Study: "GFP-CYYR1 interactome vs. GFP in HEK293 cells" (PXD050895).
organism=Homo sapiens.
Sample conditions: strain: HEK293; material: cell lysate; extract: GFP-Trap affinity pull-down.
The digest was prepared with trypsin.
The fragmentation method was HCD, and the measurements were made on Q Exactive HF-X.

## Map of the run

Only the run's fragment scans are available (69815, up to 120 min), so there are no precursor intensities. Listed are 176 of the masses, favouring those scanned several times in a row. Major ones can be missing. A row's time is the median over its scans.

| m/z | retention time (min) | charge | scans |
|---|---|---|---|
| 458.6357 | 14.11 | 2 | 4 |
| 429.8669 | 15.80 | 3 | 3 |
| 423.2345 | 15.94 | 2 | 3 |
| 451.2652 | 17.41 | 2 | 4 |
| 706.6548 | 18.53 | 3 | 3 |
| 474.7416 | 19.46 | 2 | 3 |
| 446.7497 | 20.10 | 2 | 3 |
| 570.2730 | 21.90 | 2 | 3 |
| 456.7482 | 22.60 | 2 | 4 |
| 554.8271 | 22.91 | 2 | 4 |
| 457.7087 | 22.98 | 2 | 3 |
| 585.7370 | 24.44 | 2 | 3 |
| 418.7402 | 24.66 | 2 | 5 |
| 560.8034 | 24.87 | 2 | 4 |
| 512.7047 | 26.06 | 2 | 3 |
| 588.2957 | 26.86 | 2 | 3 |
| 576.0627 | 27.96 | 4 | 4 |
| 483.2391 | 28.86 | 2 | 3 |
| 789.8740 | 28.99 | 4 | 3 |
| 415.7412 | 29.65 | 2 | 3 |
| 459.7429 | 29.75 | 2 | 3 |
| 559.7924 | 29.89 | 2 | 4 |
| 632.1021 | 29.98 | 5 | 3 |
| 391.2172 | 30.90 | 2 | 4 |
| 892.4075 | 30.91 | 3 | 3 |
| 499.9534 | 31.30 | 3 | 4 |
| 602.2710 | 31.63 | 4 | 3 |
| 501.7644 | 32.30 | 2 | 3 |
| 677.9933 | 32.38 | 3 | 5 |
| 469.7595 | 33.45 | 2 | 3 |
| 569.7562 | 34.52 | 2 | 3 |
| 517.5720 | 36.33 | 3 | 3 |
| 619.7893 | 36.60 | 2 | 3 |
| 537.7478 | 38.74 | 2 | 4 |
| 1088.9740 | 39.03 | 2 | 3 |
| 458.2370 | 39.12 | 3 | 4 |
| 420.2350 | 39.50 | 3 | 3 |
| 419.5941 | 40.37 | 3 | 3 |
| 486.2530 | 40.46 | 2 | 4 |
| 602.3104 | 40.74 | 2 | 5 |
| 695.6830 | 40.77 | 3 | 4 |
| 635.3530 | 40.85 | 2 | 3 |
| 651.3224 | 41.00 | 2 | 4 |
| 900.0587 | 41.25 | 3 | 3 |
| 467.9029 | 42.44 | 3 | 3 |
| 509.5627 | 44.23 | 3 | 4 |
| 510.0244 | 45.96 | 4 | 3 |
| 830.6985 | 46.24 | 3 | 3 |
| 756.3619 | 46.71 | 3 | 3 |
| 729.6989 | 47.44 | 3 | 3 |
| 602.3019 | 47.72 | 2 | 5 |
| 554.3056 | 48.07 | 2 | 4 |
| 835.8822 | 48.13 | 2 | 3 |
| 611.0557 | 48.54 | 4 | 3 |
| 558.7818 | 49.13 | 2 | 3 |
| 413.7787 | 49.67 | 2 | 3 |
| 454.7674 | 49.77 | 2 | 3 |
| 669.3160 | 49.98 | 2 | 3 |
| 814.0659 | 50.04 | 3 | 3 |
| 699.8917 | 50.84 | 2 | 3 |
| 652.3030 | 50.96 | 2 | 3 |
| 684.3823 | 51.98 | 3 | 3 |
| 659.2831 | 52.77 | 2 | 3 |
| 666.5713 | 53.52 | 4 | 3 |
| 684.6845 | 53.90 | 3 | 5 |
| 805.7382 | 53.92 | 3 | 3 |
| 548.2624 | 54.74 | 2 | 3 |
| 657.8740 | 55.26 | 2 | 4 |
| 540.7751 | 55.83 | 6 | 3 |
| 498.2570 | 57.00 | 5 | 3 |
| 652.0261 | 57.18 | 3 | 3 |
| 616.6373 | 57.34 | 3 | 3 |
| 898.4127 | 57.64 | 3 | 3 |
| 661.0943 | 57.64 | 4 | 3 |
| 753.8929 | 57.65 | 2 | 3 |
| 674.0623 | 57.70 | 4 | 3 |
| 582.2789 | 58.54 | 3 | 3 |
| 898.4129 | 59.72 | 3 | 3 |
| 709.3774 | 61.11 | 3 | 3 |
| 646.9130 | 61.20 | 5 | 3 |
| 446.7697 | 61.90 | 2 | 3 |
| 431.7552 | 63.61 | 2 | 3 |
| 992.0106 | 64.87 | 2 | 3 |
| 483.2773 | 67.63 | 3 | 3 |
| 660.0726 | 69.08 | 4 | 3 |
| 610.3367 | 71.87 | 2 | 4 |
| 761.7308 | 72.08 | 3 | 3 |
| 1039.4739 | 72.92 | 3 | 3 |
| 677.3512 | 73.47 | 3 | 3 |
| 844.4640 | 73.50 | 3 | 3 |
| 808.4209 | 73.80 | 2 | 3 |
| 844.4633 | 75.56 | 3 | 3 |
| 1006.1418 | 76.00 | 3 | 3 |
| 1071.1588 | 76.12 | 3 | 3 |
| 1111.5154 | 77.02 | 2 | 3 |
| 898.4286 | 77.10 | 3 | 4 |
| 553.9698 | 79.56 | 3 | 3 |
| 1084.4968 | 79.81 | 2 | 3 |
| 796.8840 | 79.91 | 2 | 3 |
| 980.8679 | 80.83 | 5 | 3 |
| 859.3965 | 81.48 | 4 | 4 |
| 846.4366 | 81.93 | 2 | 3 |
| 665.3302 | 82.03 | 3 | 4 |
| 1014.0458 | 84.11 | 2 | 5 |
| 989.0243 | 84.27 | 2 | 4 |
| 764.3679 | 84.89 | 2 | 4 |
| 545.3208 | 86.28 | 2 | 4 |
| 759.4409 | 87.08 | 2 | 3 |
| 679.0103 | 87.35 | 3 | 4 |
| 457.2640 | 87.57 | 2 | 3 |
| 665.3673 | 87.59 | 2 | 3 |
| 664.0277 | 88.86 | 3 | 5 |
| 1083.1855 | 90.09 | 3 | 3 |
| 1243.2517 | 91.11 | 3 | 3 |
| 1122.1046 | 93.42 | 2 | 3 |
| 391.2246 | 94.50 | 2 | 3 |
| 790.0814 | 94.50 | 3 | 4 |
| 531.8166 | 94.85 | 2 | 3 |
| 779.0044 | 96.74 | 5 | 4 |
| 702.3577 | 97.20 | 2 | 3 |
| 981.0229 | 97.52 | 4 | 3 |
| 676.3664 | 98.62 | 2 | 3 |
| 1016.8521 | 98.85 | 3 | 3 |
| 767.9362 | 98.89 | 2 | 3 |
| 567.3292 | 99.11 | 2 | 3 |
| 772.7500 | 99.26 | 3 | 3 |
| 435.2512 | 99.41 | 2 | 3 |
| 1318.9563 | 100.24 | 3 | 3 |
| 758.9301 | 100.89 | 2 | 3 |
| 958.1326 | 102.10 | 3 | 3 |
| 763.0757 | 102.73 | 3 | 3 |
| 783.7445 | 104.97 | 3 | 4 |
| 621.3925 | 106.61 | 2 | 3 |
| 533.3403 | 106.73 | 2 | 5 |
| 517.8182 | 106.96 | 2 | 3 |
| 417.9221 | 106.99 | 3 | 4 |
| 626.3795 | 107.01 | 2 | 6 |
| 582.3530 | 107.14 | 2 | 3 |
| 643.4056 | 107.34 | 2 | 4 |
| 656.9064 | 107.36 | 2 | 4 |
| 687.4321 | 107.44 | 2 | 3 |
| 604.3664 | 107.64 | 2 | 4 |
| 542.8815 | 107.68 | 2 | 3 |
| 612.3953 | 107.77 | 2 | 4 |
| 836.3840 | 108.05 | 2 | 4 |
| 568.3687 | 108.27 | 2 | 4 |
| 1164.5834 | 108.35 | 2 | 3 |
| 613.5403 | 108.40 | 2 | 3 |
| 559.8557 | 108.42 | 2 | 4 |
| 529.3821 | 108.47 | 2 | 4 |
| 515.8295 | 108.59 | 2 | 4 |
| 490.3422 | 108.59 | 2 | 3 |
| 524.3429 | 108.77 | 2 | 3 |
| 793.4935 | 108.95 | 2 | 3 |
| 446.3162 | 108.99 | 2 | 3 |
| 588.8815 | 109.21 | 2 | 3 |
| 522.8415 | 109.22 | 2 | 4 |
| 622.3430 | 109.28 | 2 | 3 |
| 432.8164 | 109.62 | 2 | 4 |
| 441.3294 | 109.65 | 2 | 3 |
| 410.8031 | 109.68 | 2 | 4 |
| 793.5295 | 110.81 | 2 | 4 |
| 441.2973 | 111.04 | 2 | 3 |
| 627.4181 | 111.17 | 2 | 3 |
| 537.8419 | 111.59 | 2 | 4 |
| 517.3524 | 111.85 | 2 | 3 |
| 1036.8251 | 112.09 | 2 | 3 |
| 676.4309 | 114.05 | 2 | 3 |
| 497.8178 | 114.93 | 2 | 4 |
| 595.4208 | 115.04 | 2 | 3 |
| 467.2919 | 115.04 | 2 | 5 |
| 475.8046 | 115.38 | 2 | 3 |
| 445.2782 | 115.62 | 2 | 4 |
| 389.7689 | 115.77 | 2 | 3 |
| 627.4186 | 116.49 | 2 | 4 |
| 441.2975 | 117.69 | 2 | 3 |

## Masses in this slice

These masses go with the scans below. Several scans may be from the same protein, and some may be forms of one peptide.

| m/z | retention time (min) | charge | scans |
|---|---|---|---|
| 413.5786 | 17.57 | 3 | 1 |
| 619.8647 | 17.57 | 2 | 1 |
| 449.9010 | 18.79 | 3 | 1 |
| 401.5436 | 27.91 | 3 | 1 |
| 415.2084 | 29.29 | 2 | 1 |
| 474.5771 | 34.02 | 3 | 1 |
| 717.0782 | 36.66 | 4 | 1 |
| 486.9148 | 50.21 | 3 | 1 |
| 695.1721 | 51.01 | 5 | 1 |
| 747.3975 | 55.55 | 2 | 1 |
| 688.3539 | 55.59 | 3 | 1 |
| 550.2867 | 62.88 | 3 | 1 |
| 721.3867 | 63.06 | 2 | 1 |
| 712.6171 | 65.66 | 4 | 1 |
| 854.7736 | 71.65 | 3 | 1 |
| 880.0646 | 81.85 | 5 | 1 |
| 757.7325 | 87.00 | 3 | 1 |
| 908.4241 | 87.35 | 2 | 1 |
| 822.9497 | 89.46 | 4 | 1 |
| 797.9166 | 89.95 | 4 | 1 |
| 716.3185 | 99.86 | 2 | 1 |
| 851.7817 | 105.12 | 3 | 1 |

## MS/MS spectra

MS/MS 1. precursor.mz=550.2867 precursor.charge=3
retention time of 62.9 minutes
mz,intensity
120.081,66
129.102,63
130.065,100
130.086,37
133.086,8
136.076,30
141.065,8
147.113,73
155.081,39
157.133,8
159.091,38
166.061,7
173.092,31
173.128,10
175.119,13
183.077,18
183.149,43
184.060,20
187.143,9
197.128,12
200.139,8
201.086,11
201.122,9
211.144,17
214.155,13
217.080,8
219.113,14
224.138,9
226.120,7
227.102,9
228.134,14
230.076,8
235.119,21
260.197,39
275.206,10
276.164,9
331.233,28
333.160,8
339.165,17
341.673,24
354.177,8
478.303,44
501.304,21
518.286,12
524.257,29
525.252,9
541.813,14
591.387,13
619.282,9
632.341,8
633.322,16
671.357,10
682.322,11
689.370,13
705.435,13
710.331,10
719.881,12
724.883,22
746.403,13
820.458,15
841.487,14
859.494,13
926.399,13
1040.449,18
Suggested sequence: EAANRWTDNIFAIK
Probability: 99%
Next best: none found
Fragment annotation: 120.08 imm F, 129.10 y1-H2O, 130.09 y1-NH3, 147.11 y1, 159.09 imm W, 173.09 a2, 183.08 b2-H2O, 200.14 internal NI-CO, 201.09 b2, 217.08 internal TD, 219.11 internal FA, 228.13 internal NI, 230.08 internal DN, 260.20 y2, 331.23 y3, 478.30 y4, 524.26 b5-H2O, 591.39 y5, 632.34 y10^2+, 689.37 y11^2+, 705.44 y6, 710.33 b6-H2O, 724.88 y12^2+, 820.46 y7, 926.40 b8-H2O, 1040.45 b9-H2O

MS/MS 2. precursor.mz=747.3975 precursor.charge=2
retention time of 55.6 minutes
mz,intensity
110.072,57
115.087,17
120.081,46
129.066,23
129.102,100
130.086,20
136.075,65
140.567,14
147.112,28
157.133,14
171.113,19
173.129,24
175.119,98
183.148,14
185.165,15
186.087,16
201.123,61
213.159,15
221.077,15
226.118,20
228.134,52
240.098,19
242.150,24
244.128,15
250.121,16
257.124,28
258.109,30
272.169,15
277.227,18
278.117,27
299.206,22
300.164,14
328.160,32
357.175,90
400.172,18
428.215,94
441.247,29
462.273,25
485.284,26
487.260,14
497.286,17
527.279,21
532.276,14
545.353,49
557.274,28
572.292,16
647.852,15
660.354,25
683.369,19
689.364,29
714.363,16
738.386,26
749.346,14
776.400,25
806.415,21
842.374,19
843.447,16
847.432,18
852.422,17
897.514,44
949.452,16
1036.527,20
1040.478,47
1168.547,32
Suggested sequence: GAAGALMVYDITRR
Probability: 99%
Next best: none found
Fragment annotation: 129.07 b2, 136.08 imm Y, 175.12 y1, 242.15 internal GAL, 257.12 b4, 328.16 b5, 441.25 b6, 527.28 y8^2+, 545.35 y4, 572.29 b7, 647.85 y11^2+, 660.35 b13^2+, 683.37 y12^2+, 738.39 p-H2O^2+, 806.42 y6-NH3, 949.45 b10, 1036.53 y8-NH3

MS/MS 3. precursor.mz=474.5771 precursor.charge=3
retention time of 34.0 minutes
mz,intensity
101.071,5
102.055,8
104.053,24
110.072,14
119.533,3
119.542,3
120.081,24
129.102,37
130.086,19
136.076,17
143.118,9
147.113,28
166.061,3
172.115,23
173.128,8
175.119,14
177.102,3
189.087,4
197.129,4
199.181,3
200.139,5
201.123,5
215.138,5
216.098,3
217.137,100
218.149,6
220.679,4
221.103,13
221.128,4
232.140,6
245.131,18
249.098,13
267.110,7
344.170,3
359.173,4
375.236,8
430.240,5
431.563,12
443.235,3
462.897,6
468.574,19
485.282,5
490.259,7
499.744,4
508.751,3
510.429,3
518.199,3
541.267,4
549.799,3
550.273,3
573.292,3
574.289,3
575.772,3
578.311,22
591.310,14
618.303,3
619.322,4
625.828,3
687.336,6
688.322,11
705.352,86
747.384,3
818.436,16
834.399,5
Suggested sequence: EHGIRFFETSAK
Probability: 90%
Next best: none found
Fragment annotation: 102.06 a1, 110.07 imm H, 120.08 imm F, 129.10 y1-H2O, 130.09 y1-NH3, 147.11 y1, 200.14 y2-H2O, 201.12 y2-NH3, 218.15 y2, 249.10 b2-H2O, 267.11 b2, 431.56 y11^3+, 468.57 p-H2O^3+, 499.74 b8-H2O^2+, 508.75 b8^2+, 549.80 y9^2+, 550.27 b9-H2O^2+, 578.31 y10^2+
Apparently also in the isolation window: MINTDLSR/2 at m/z 475.24, with 175.12 y1, 245.13 b2, 359.17 b3, 375.24 y3, 490.26 y4, 591.31 y5, 705.35 y6, 818.44 y7

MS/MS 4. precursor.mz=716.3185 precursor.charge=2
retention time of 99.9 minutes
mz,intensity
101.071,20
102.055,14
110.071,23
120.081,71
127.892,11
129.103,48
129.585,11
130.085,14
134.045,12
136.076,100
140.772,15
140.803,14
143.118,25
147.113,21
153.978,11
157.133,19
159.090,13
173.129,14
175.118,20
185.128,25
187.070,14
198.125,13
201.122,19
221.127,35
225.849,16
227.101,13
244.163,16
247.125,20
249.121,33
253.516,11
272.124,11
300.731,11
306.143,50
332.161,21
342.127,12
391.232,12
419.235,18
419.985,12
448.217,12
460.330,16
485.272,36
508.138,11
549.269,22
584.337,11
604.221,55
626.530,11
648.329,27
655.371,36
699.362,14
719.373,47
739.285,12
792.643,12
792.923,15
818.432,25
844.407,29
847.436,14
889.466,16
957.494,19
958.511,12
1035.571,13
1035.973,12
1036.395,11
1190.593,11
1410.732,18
Suggested sequence: TFGIPEDFDYID
Probability: 90%
Next best: none found
Fragment annotation: 102.06 imm E, 120.08 imm F, 134.05 y1, 136.08 imm Y, 221.13 a2, 247.13 y2, 249.12 b2, 306.14 b3, 342.13 internal PED, 391.23 a4, 419.24 b4, 604.22 internal PEDFD

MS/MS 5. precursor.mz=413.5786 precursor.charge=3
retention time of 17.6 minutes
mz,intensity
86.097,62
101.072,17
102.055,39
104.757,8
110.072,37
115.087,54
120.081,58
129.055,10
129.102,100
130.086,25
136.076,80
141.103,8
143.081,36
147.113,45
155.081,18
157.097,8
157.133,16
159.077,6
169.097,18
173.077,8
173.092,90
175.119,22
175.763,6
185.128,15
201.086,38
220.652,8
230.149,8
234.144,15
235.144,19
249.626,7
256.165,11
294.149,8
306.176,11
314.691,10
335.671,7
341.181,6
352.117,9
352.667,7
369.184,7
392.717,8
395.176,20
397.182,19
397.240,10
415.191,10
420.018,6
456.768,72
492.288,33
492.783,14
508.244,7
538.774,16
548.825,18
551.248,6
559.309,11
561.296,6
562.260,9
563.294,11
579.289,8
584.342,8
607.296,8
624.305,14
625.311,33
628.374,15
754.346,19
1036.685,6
Suggested sequence: AALAPAKESPRK
Probability: 90%
Next best: none found
Fragment annotation: 86.10 imm L/I, 102.06 imm E, 115.09 a2, 129.10 y1-H2O, 130.09 y1-NH3, 143.08 b2, 147.11 y1, 235.14 y4-H2O^2+, 256.17 b3, 456.77 y8^2+, 492.29 y9^2+, 548.83 y10^2+, 584.34 y11^2+

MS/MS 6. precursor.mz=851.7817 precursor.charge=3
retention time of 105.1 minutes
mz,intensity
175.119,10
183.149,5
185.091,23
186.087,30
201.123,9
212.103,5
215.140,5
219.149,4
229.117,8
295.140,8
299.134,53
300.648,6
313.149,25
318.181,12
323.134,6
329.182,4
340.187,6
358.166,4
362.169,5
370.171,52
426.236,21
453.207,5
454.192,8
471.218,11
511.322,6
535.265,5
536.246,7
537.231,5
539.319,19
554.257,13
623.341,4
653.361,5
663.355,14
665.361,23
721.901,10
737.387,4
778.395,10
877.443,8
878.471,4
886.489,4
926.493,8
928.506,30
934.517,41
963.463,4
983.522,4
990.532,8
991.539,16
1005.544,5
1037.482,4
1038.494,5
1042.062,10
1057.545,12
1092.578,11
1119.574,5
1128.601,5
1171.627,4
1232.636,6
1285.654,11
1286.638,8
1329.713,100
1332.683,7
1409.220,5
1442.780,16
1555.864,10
Suggested sequence: [Acetyl]-AANATTNPSQLLPLELVDKCIGSR
Probability: 99%
Next best: none found
Fragment annotation: 175.12 y1, 185.09 b2, 186.09 internal AN, 212.10 internal NP, 295.14 internal TNP-H2O, 299.13 b3, 313.15 internal TNP, 329.18 internal SQL, 340.19 internal PLE, 370.17 b4, 426.24 internal PSQL, 453.21 b5-H2O, 454.19 b5-NH3, 471.22 b5, 535.27 y5, 539.32 internal PSQLL, 554.26 b6-H2O, 663.36 y6, 665.36 y12^2+, 721.90 y13^2+, 778.40 y7, 877.44 y8, 934.52 y17^2+, 990.53 y9, 991.54 y18^2+, 1042.06 y19^2+, 1092.58 y20^2+, 1119.57 y10, 1329.71 y12, 1442.78 y13, 1555.86 y14

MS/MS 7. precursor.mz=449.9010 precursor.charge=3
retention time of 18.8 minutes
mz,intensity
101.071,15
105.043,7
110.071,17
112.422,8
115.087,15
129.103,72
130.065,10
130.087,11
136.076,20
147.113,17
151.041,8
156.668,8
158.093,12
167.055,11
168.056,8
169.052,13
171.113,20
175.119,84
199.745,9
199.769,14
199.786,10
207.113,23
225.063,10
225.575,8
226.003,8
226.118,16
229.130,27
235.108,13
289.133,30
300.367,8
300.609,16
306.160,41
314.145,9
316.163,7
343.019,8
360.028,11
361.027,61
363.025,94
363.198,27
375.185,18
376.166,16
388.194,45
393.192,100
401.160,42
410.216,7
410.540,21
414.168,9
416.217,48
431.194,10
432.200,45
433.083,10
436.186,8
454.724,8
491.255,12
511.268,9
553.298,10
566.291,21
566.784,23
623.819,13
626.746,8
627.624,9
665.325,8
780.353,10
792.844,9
Suggested sequence: TPQLKDSSQTSR
Probability: 99%
Next best: none found
Fragment annotation: 101.07 imm Q, 158.09 y1-NH3, 171.11 a2, 175.12 y1, 363.20 y3, 416.22 y11^3+, 454.72 y8^2+, 491.26 y4, 511.27 y9^2+, 566.29 y10-H2O^2+, 566.78 y10-NH3^2+, 623.82 y11^2+, 665.33 y6, 780.35 y7

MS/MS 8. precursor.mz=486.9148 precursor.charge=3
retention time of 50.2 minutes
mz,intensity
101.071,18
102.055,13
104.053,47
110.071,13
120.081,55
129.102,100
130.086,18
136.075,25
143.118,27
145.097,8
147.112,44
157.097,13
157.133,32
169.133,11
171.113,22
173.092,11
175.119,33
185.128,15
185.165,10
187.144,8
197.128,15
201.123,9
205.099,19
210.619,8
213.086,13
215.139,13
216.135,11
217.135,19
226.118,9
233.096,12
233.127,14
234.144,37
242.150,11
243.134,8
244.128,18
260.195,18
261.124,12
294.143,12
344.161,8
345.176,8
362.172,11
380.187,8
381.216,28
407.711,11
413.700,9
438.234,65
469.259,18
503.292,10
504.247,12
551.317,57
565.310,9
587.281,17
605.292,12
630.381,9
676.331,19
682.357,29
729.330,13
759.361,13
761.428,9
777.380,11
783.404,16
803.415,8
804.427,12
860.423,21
Suggested sequence: KDPYTATMIGFSK
Probability: 99%
Next best: none found
Fragment annotation: 104.05 imm M, 120.08 imm F, 129.10 y1-H2O, 130.09 y1-NH3, 136.08 imm Y, 143.12 internal IG-CO, 145.10 internal TA-CO, 147.11 y1, 171.11 internal IG, 173.09 internal TA, 205.10 internal TM-CO, 213.09 internal DP, 216.14 a2, 226.12 b2-H2O, 233.10 internal TM, 233.13 internal PY-CO, 234.14 y2, 244.13 b2, 261.12 internal PY, 294.14 b5-H2O^2+, 344.16 internal PYT-H2O, 362.17 internal PYT, 380.19 b7-H2O^2+, 381.22 y3, 438.23 y4, 504.25 b4, 551.32 y5, 587.28 b5-H2O, 605.29 b5, 676.33 b6, 682.36 y6, 759.36 b7-H2O, 777.38 b7, 783.40 y7

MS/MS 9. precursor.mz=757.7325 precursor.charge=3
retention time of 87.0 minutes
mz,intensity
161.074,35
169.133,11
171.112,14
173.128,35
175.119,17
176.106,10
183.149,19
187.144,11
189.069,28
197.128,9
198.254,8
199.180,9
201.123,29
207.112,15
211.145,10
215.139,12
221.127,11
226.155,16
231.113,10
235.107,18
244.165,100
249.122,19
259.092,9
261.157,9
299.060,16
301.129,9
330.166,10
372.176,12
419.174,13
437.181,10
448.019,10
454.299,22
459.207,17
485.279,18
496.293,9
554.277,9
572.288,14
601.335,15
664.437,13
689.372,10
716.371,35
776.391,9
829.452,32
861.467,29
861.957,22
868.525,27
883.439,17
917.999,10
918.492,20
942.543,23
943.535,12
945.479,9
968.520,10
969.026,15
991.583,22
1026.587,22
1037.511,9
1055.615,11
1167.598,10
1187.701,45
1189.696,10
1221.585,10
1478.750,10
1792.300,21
Suggested sequence: GMFTLFSYHPVPTEPLPIPK
Probability: 90%
Next best: none found
Fragment annotation: 161.07 a2, 189.07 b2, 226.16 y2-H2O, 244.17 y2, 419.17 b4-H2O, 437.18 b4, 454.30 y4, 496.29 y9^2+, 664.44 y6, 861.47 y15^2+, 918.00 y16^2+, 968.52 y17^2+, 969.03 y17^2+ 13C, 991.58 y9, 1187.70 y11
Apparently also in the isolation window: SLEELLLDANQLR/2 at m/z 757.41, with 175.12 y1, 201.12 b2, 330.17 b3, 459.21 b4, 572.29 b5, 716.37 y6, 829.45 y7, 1055.62 y9

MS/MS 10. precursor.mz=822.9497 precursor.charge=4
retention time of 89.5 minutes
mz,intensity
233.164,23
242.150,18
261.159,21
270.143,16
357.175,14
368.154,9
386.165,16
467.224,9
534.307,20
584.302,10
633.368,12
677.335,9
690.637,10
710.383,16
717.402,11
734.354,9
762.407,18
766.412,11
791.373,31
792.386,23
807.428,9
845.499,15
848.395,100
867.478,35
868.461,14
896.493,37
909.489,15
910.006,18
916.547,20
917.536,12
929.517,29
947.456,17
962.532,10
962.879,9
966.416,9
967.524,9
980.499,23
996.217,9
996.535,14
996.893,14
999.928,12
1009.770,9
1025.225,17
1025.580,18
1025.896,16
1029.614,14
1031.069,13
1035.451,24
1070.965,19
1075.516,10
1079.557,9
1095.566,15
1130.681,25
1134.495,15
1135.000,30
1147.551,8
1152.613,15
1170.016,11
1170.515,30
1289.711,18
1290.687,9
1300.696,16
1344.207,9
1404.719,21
Suggested sequence: NTSTVVSPSLLEKDPAFQMITIAKETGLGLK
Probability: 90%
Next best: none found
Fragment annotation: 386.17 b4-H2O, 584.30 b6-H2O, 717.40 y7, 845.50 y8, 867.48 y24^3+, 896.49 y25^3+, 916.55 y9, 929.52 y26^3+, 962.53 y27^3+, 996.22 y28^3+, 1025.23 y29^3+, 1029.61 y10, 1031.07 y19^2+, 1130.68 y11, 1300.70 y24^2+, 1344.21 y25^2+

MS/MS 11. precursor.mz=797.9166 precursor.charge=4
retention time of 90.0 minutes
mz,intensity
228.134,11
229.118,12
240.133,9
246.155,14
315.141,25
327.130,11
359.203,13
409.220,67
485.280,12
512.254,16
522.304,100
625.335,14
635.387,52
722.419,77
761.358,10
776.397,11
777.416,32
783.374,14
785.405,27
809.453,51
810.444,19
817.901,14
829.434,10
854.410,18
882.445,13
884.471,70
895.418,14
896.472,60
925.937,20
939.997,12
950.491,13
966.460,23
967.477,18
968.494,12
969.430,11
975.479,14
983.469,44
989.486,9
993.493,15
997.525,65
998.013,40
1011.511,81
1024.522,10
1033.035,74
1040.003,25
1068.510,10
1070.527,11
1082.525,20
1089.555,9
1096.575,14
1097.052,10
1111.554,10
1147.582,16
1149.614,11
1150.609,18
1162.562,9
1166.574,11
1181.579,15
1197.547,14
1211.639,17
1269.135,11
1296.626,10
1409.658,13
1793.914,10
Suggested sequence: VLEKDAEVIVDWRPLDDALDSSSILYAR
Probability: 99%
Next best: none found
Fragment annotation: 229.12 internal EV, 246.16 y2, 409.22 y3, 522.30 y4, 635.39 y5, 722.42 y6, 777.42 b13^2+, 785.41 b7, 809.45 y7, 884.47 b8, 896.47 y8, 940.00 b16^2+, 993.49 y9-H2O, 997.53 b17^2+, 1011.51 y9, 1024.52 b18-NH3^2+, 1033.04 b18^2+, 1211.64 b11, 1269.14 b23-NH3^2+

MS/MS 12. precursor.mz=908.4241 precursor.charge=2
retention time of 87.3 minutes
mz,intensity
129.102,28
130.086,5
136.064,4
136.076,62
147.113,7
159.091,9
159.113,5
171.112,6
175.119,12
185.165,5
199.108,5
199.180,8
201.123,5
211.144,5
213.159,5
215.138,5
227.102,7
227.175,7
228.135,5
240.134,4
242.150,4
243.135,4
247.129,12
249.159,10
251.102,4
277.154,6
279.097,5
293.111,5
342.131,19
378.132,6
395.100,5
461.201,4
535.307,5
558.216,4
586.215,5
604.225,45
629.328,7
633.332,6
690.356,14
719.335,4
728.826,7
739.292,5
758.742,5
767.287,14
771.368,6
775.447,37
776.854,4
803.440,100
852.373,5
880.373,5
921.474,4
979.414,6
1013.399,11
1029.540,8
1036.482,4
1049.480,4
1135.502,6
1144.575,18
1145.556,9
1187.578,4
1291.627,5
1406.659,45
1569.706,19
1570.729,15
Compared with scan 4, the neutral mass is about 384.21 Da heavier. The peaks in common include that scan's y2. Shifted by that mass: scan 4's b2 to 633.33 (b5 here), b3 to 690.36 (b6 here), b4 to 803.44 (b7 here).
Suggested sequence: IDRTFGIPEDFDYID
Probability: 99%
Next best: none found
Fragment annotation: 136.08 imm Y, 171.11 internal GI, 199.11 internal PE-CO, 201.12 a2, 211.14 internal IP, 227.10 internal PE, 247.13 y2, 249.16 internal YI-CO, 251.10 internal DY-CO, 277.15 internal YI, 279.10 internal DY, 342.13 internal PED, 378.13 internal DFD, 604.23 internal PEDFD, 633.33 b5, 690.36 b6, 767.29 internal PEDFDY, 775.45 a7, 776.85 b13-NH3^2+, 803.44 b7, 1013.40 y8, 1029.54 b9, 1144.58 b10, 1291.63 b11, 1406.66 b12, 1569.71 b13, 1570.73 y13-NH3

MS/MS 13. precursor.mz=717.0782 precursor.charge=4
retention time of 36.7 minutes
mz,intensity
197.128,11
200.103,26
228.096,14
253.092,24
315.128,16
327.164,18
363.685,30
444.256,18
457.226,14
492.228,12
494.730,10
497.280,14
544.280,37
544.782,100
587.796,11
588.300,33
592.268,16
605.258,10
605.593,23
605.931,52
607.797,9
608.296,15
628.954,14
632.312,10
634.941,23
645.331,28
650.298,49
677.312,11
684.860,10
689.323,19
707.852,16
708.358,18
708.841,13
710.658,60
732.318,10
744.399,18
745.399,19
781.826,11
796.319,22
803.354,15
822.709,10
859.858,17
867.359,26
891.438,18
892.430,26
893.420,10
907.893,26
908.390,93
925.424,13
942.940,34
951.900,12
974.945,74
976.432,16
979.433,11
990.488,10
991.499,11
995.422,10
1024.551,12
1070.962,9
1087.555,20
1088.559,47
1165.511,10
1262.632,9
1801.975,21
Suggested sequence: DHFGFNPEKPWGHRGDFDEREHR
Probability: 60%
Next best: none found
Fragment annotation: 253.09 b2, 363.69 y5^2+, 494.73 y7^2+, 650.30 y10-NH3^2+, 708.36 y5-H2O, 822.71 y20^3+

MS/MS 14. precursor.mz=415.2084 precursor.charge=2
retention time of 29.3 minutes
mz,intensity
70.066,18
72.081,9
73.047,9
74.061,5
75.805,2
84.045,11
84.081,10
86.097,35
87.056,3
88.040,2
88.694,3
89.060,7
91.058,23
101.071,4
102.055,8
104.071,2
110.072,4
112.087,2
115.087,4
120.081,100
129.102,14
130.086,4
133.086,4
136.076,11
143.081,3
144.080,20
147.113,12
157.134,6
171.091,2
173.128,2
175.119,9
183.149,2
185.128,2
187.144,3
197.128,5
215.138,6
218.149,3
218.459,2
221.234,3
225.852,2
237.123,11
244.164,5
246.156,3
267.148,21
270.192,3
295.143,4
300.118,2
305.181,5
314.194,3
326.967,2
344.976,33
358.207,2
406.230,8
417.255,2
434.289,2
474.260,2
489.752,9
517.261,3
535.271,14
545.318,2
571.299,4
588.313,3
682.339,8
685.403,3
Suggested sequence: FFETSAK
Probability: 99%
Next best: none found
Fragment annotation: 74.06 imm T, 84.05 imm E-H2O, 84.08 imm K-NH3, 102.06 imm E, 120.08 imm F, 129.10 y1-H2O, 130.09 y1-NH3, 147.11 y1, 218.15 y2, 267.15 a2, 295.14 b2, 305.18 y3, 406.23 y4, 517.26 y5-H2O, 535.27 y5, 682.34 y6

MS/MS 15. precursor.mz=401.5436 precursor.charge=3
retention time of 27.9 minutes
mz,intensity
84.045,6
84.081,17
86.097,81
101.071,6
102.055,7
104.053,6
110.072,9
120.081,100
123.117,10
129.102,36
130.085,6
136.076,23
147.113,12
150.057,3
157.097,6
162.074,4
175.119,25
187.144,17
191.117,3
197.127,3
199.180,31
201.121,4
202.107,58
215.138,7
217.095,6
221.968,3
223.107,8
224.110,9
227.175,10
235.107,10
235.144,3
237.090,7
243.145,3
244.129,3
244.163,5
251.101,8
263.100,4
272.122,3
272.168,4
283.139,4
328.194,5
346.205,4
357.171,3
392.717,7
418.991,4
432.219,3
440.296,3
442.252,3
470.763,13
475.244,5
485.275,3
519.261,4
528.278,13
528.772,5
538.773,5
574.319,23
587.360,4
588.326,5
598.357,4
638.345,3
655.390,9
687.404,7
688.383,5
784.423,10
Suggested sequence: FDGVEGPRTPK
Probability: 99%
Next best: none found
Fragment annotation: 84.05 imm E-H2O, 84.08 imm K-NH3, 102.06 imm E, 120.08 imm F, 129.10 y1-H2O, 130.09 y1-NH3, 147.11 y1, 235.11 a2, 244.16 y2, 263.10 b2, 272.12 internal DGV, 328.19 y6^2+, 392.72 y7^2+, 442.25 y8^2+, 470.76 y9^2+, 519.26 y10-H2O^2+, 528.28 y10^2+, 598.36 y5, 655.39 y6, 784.42 y7

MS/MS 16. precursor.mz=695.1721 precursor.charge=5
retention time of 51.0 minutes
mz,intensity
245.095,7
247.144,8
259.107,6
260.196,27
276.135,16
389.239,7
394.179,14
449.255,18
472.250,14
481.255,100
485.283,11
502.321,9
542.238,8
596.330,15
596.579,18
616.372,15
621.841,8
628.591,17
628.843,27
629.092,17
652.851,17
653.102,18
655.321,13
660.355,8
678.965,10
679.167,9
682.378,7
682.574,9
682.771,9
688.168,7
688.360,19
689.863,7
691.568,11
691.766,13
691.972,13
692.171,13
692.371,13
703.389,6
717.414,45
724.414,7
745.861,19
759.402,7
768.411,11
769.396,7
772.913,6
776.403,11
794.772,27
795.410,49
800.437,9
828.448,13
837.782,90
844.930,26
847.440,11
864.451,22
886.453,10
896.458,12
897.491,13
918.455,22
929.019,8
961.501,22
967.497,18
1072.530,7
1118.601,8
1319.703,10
Suggested sequence: FQEHIIQAPKPVEAIKRPSPDEPM[Oxidation]TNLELK
Probability: 99%
Next best: none found
Fragment annotation: 245.10 internal PM[Oxidation], 259.11 b2-NH3, 260.20 y2, 276.14 b2, 389.24 y3, 449.26 y8-CH4SO^2+, 472.25 y8-H2O^2+, 481.26 y8^2+, 502.32 y4, 542.24 b4, 616.37 y5, 655.32 b5, 691.57 p-H2O^5+, 691.77 p-NH3^5+, 691.97 p-NH3^5+ 13C, 692.17 p-NH3^5+ 13C2, 692.37 p-NH3^5+ 13C3, 717.41 y6, 759.40 b13^2+, 768.41 b6, 794.77 b21^3+, 837.78 b22^3+, 864.45 y7, 896.46 b7, 961.50 y8, 967.50 b8, 1072.53 y9-H2O

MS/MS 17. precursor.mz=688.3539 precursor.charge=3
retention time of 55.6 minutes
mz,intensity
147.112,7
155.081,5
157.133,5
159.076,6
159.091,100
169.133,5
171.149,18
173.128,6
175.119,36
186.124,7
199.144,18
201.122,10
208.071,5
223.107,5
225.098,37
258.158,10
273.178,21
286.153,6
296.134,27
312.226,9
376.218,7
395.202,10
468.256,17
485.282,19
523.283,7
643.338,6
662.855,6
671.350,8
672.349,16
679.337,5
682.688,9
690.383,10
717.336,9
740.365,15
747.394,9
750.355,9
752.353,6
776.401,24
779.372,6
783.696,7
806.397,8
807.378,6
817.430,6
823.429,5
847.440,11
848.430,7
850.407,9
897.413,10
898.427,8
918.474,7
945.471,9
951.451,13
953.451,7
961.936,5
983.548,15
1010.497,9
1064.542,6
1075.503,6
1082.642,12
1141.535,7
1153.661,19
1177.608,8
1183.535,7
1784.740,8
Compared with scan 2, this peptide measures about 569.26 Da heavier. The peaks in common include that scan's y1. Shifted by that mass: scan 2's b5 to 897.41 (b9 here), b6 to 1010.50 (b10 here), b7 to 1141.54 (b11 here).
Suggested sequence: SYYRGAAGALMVYDITRR
Probability: 90%
Next best: none found
Fragment annotation: 175.12 y1, 223.11 a2, 273.18 y4^2+, 643.34 y5-NH3, 747.39 y14^2+, 806.40 y6-NH3, 807.38 b15-H2O^2+, 823.43 y6, 897.41 b9, 1010.50 b10, 1141.54 b11

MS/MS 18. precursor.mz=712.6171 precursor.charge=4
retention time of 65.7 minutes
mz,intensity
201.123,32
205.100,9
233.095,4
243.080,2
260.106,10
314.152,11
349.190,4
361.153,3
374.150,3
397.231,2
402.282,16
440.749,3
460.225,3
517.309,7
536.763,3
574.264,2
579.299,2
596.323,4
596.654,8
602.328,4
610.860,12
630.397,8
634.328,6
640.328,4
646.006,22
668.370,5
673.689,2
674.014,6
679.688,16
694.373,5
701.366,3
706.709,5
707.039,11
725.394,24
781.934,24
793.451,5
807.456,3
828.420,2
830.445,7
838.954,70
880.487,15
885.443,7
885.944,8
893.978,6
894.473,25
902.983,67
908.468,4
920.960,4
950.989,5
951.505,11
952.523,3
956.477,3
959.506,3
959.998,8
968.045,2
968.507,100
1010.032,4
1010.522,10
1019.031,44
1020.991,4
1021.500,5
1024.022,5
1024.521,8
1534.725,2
Suggested sequence: ERELTAQIAAGRAEGSEAAELAEIYAK
Probability: 60%
Next best: none found
Fragment annotation: 201.12 y2-NH3, 674.01 y20^3+, 694.37 y6, 807.46 y7, 828.42 b7, 885.44 b17^2+, 885.94 b17^2+ 13C, 920.96 b18^2+, 956.48 b19^2+, 1010.52 y20^2+, 1020.99 b20^2+, 1021.50 b20^2+ 13C, 1534.73 y15-NH3

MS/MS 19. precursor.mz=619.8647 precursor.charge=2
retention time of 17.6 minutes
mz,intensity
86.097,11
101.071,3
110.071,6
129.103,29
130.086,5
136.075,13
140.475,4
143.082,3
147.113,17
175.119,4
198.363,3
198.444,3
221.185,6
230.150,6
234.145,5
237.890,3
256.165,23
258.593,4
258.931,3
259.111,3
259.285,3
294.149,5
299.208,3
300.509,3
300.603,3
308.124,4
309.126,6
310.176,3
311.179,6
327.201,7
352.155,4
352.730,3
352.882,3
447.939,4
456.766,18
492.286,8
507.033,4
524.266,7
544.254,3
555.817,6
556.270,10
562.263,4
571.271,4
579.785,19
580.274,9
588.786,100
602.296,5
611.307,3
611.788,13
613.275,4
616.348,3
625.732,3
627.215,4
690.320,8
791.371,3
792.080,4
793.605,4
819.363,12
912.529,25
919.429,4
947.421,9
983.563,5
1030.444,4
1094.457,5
Same neutral mass as scan 5, in a different charge state and at about the same time. Shared peaks include that scan's b2, b3, y1, y8^2+ and y9^2+.
Suggested sequence: AALAPAKESPRK
Probability: 90%
Next best: none found
Fragment annotation: 86.10 imm L/I, 129.10 y1-H2O, 130.09 y1-NH3, 143.08 b2, 147.11 y1, 256.17 b3, 299.21 a4, 327.20 b4, 456.77 y8^2+, 492.29 y9^2+, 616.35 y5, 912.53 y8, 983.56 y9
Apparently also in the isolation window: EREFQEQM[Oxidation]K/2 at m/z 620.78, with 294.15 y2, 562.26 b4, 690.32 b5, 819.36 b6, 947.42 b7, 1094.46 b8

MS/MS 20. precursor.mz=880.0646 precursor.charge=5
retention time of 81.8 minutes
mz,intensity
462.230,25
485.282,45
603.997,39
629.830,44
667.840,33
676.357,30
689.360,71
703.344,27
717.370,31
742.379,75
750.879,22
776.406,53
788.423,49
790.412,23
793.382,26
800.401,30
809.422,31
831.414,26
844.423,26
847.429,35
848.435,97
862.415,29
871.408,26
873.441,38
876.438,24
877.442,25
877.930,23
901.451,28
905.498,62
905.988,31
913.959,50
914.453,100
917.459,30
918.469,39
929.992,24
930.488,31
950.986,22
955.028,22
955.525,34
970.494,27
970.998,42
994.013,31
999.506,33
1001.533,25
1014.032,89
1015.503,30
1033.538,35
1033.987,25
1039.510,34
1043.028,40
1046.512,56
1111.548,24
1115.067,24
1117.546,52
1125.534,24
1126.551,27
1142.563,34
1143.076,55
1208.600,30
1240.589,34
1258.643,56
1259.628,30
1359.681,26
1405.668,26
Suggested sequence: SLRVPAHISLLHVEQEVAGDDTPALQSVLESDSVREDLLR at M+2
Probability: 60%
Next best: none found
Fragment annotation: 485.28 y8-H2O^2+, 604.00 b16^3+, 676.36 y18^3+, 800.40 y14-H2O^2+, 809.42 y14^2+, 873.44 y15^2+, 905.50 b16^2+, 929.99 y16^2+, 930.49 y16^2+ 13C, 955.03 b17^2+, 955.53 b17^2+ 13C, 1014.03 y18^2+, 1259.63 b24-H2O^2+

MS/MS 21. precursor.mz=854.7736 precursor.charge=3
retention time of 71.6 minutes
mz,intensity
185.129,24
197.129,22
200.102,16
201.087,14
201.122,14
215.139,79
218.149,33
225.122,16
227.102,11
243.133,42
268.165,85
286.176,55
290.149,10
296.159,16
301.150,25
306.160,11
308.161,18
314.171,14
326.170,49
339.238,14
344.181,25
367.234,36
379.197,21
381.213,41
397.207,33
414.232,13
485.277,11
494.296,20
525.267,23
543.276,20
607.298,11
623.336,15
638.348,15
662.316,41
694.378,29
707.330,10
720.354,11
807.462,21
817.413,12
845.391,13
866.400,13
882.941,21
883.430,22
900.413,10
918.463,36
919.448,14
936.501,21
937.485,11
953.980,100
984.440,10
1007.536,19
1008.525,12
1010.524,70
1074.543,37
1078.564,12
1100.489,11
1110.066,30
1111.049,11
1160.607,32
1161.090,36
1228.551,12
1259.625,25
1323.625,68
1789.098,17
Suggested sequence: ELTAQIAAGRAEGSEAAELAEIYAK
Probability: 99%
Next best: none found
Fragment annotation: 185.13 internal IA, 200.10 internal AQ, 201.09 internal AE, 201.12 y2-NH3, 215.14 a2, 218.15 y2, 225.12 b2-H2O, 243.13 b2, 268.17 internal LTA-H2O, 286.18 internal LTA, 296.16 internal AEL-H2O, 301.15 internal TAQ, 314.17 internal AEL, 326.17 b3-H2O, 344.18 b3, 381.21 y3, 397.21 b4-H2O, 414.23 internal LTAQ, 494.30 y4, 525.27 b5-H2O, 543.28 b5, 623.34 y5, 638.35 b6-H2O, 694.38 y6, 807.46 y7, 882.94 y17^2+, 918.46 y18^2+, 936.50 y8, 953.98 y19^2+, 1007.54 y9, 1010.52 y20^2+, 1074.54 y21^2+, 1078.56 y10, 1110.07 y22^2+

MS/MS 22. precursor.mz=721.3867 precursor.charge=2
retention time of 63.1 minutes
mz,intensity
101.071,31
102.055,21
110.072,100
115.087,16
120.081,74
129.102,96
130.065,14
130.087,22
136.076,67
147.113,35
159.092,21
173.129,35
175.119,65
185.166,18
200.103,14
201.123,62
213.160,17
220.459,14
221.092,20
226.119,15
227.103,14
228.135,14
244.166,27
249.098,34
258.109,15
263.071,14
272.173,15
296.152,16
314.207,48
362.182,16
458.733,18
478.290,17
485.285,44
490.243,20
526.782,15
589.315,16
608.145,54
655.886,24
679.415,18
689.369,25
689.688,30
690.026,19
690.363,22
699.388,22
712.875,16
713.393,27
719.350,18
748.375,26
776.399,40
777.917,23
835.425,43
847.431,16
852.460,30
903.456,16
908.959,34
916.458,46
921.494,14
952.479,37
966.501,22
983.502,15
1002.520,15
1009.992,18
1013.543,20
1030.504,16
Suggested sequence: [Gln->pyro-Glu]-QHIQVFIDRFR
Probability: 95%
Next best: none found
Fragment annotation: 101.07 imm Q, 110.07 imm H, 120.08 imm F, 175.12 y1, 249.10 b2, 362.18 b3, 478.29 y3, 490.24 b4, 589.32 b5, 689.37 y5-NH3, 712.88 p-NH3^2+, 719.35 b6-NH3

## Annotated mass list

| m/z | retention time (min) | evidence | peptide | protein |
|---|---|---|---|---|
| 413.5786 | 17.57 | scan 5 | AALAPAKESPRK | TCOF1 |
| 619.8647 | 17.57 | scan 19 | AALAPAKESPRK | TCOF1 |
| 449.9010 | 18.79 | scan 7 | TPQLKDSSQTSR | LARP1 |
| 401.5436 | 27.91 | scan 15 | FDGVEGPRTPK | LARP1 |
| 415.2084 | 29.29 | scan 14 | FFETSAK | RAB13 (or a close relative) |
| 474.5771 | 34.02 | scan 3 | EHGIRFFETSAK | RAB13 (or a close relative) |
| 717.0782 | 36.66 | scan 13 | DHFGFNPEKPWGHRGDFDEREHR (uncertain) | SCAF8, if the peptide is right |
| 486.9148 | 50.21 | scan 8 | KDPYTATMIGFSK | TBC1D15 |
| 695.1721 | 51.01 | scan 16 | FQEHIIQAPKPVEAIKRPSPDEPM[Oxidation]TNLELK | CHORDC1 |
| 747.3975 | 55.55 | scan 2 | GAAGALMVYDITRR | RAB14 |
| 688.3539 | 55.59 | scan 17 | SYYRGAAGALMVYDITRR | RAB14 |
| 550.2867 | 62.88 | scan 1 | EAANRWTDNIFAIK | MND1 |
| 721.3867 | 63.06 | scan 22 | [Gln->pyro-Glu]-QHIQVFIDRFR | ABCF3 |
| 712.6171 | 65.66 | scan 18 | ERELTAQIAAGRAEGSEAAELAEIYAK (uncertain) | ABCF3, if the peptide is right |
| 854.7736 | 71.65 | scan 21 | ELTAQIAAGRAEGSEAAELAEIYAK | ABCF3 |
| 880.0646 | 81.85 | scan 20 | SLRVPAHISLLHVEQEVAGDDTPALQSVLESDSVREDLLR at M+2 (uncertain) | ABCF3, if the peptide is right |
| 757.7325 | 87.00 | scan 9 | GMFTLFSYHPVPTEPLPIPK | ANAPC1 |
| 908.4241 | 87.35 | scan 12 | IDRTFGIPEDFDYID | MND1 |
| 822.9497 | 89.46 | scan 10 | NTSTVVSPSLLEKDPAFQMITIAKETGLGLK | STXBP4 |
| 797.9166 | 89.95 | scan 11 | VLEKDAEVIVDWRPLDDALDSSSILYAR | TBC1D15 |
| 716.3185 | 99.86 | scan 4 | TFGIPEDFDYID | MND1 |
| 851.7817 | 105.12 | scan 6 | [Acetyl]-AANATTNPSQLLPLELVDKCIGSR | LSM5 |

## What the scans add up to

- Scans 1, 4 and 12: 3 peptides of Meiotic nuclear division protein 1 homolog (MND1, Q9BWT6). These scans cover residues 164-177 and 191-205 of its 205 residues.
- Scans 2 and 17: 2 peptides of Ras-related protein Rab-14 (RAB14, P61106). These scans cover residues 79-96 of its 215 residues.
- Scans 3 and 14: 2 peptides of Ras-related protein Rab-13 (RAB13, P51153). These scans cover residues 142-153 of its 203 residues. Each could also come from a close relative.
- Scans 7 and 15: 2 peptides of La-related protein 1 (LARP1, Q6PKG0). These scans cover residues 368-378 and 788-799 of its 1096 residues.
- Scans 8 and 11: 2 peptides of TBC1 domain family member 15 (TBC1D15, Q8TC07). These scans cover residues 40-67 and 240-252 of its 691 residues.
- Scans 21 and 22: 2 peptides of ATP-binding cassette sub-family F member 3 (ABCF3, Q9NUQ8). These scans cover residues 270-294 and 435-445 of its 709 residues. Scans 18 and 20 may belong here too.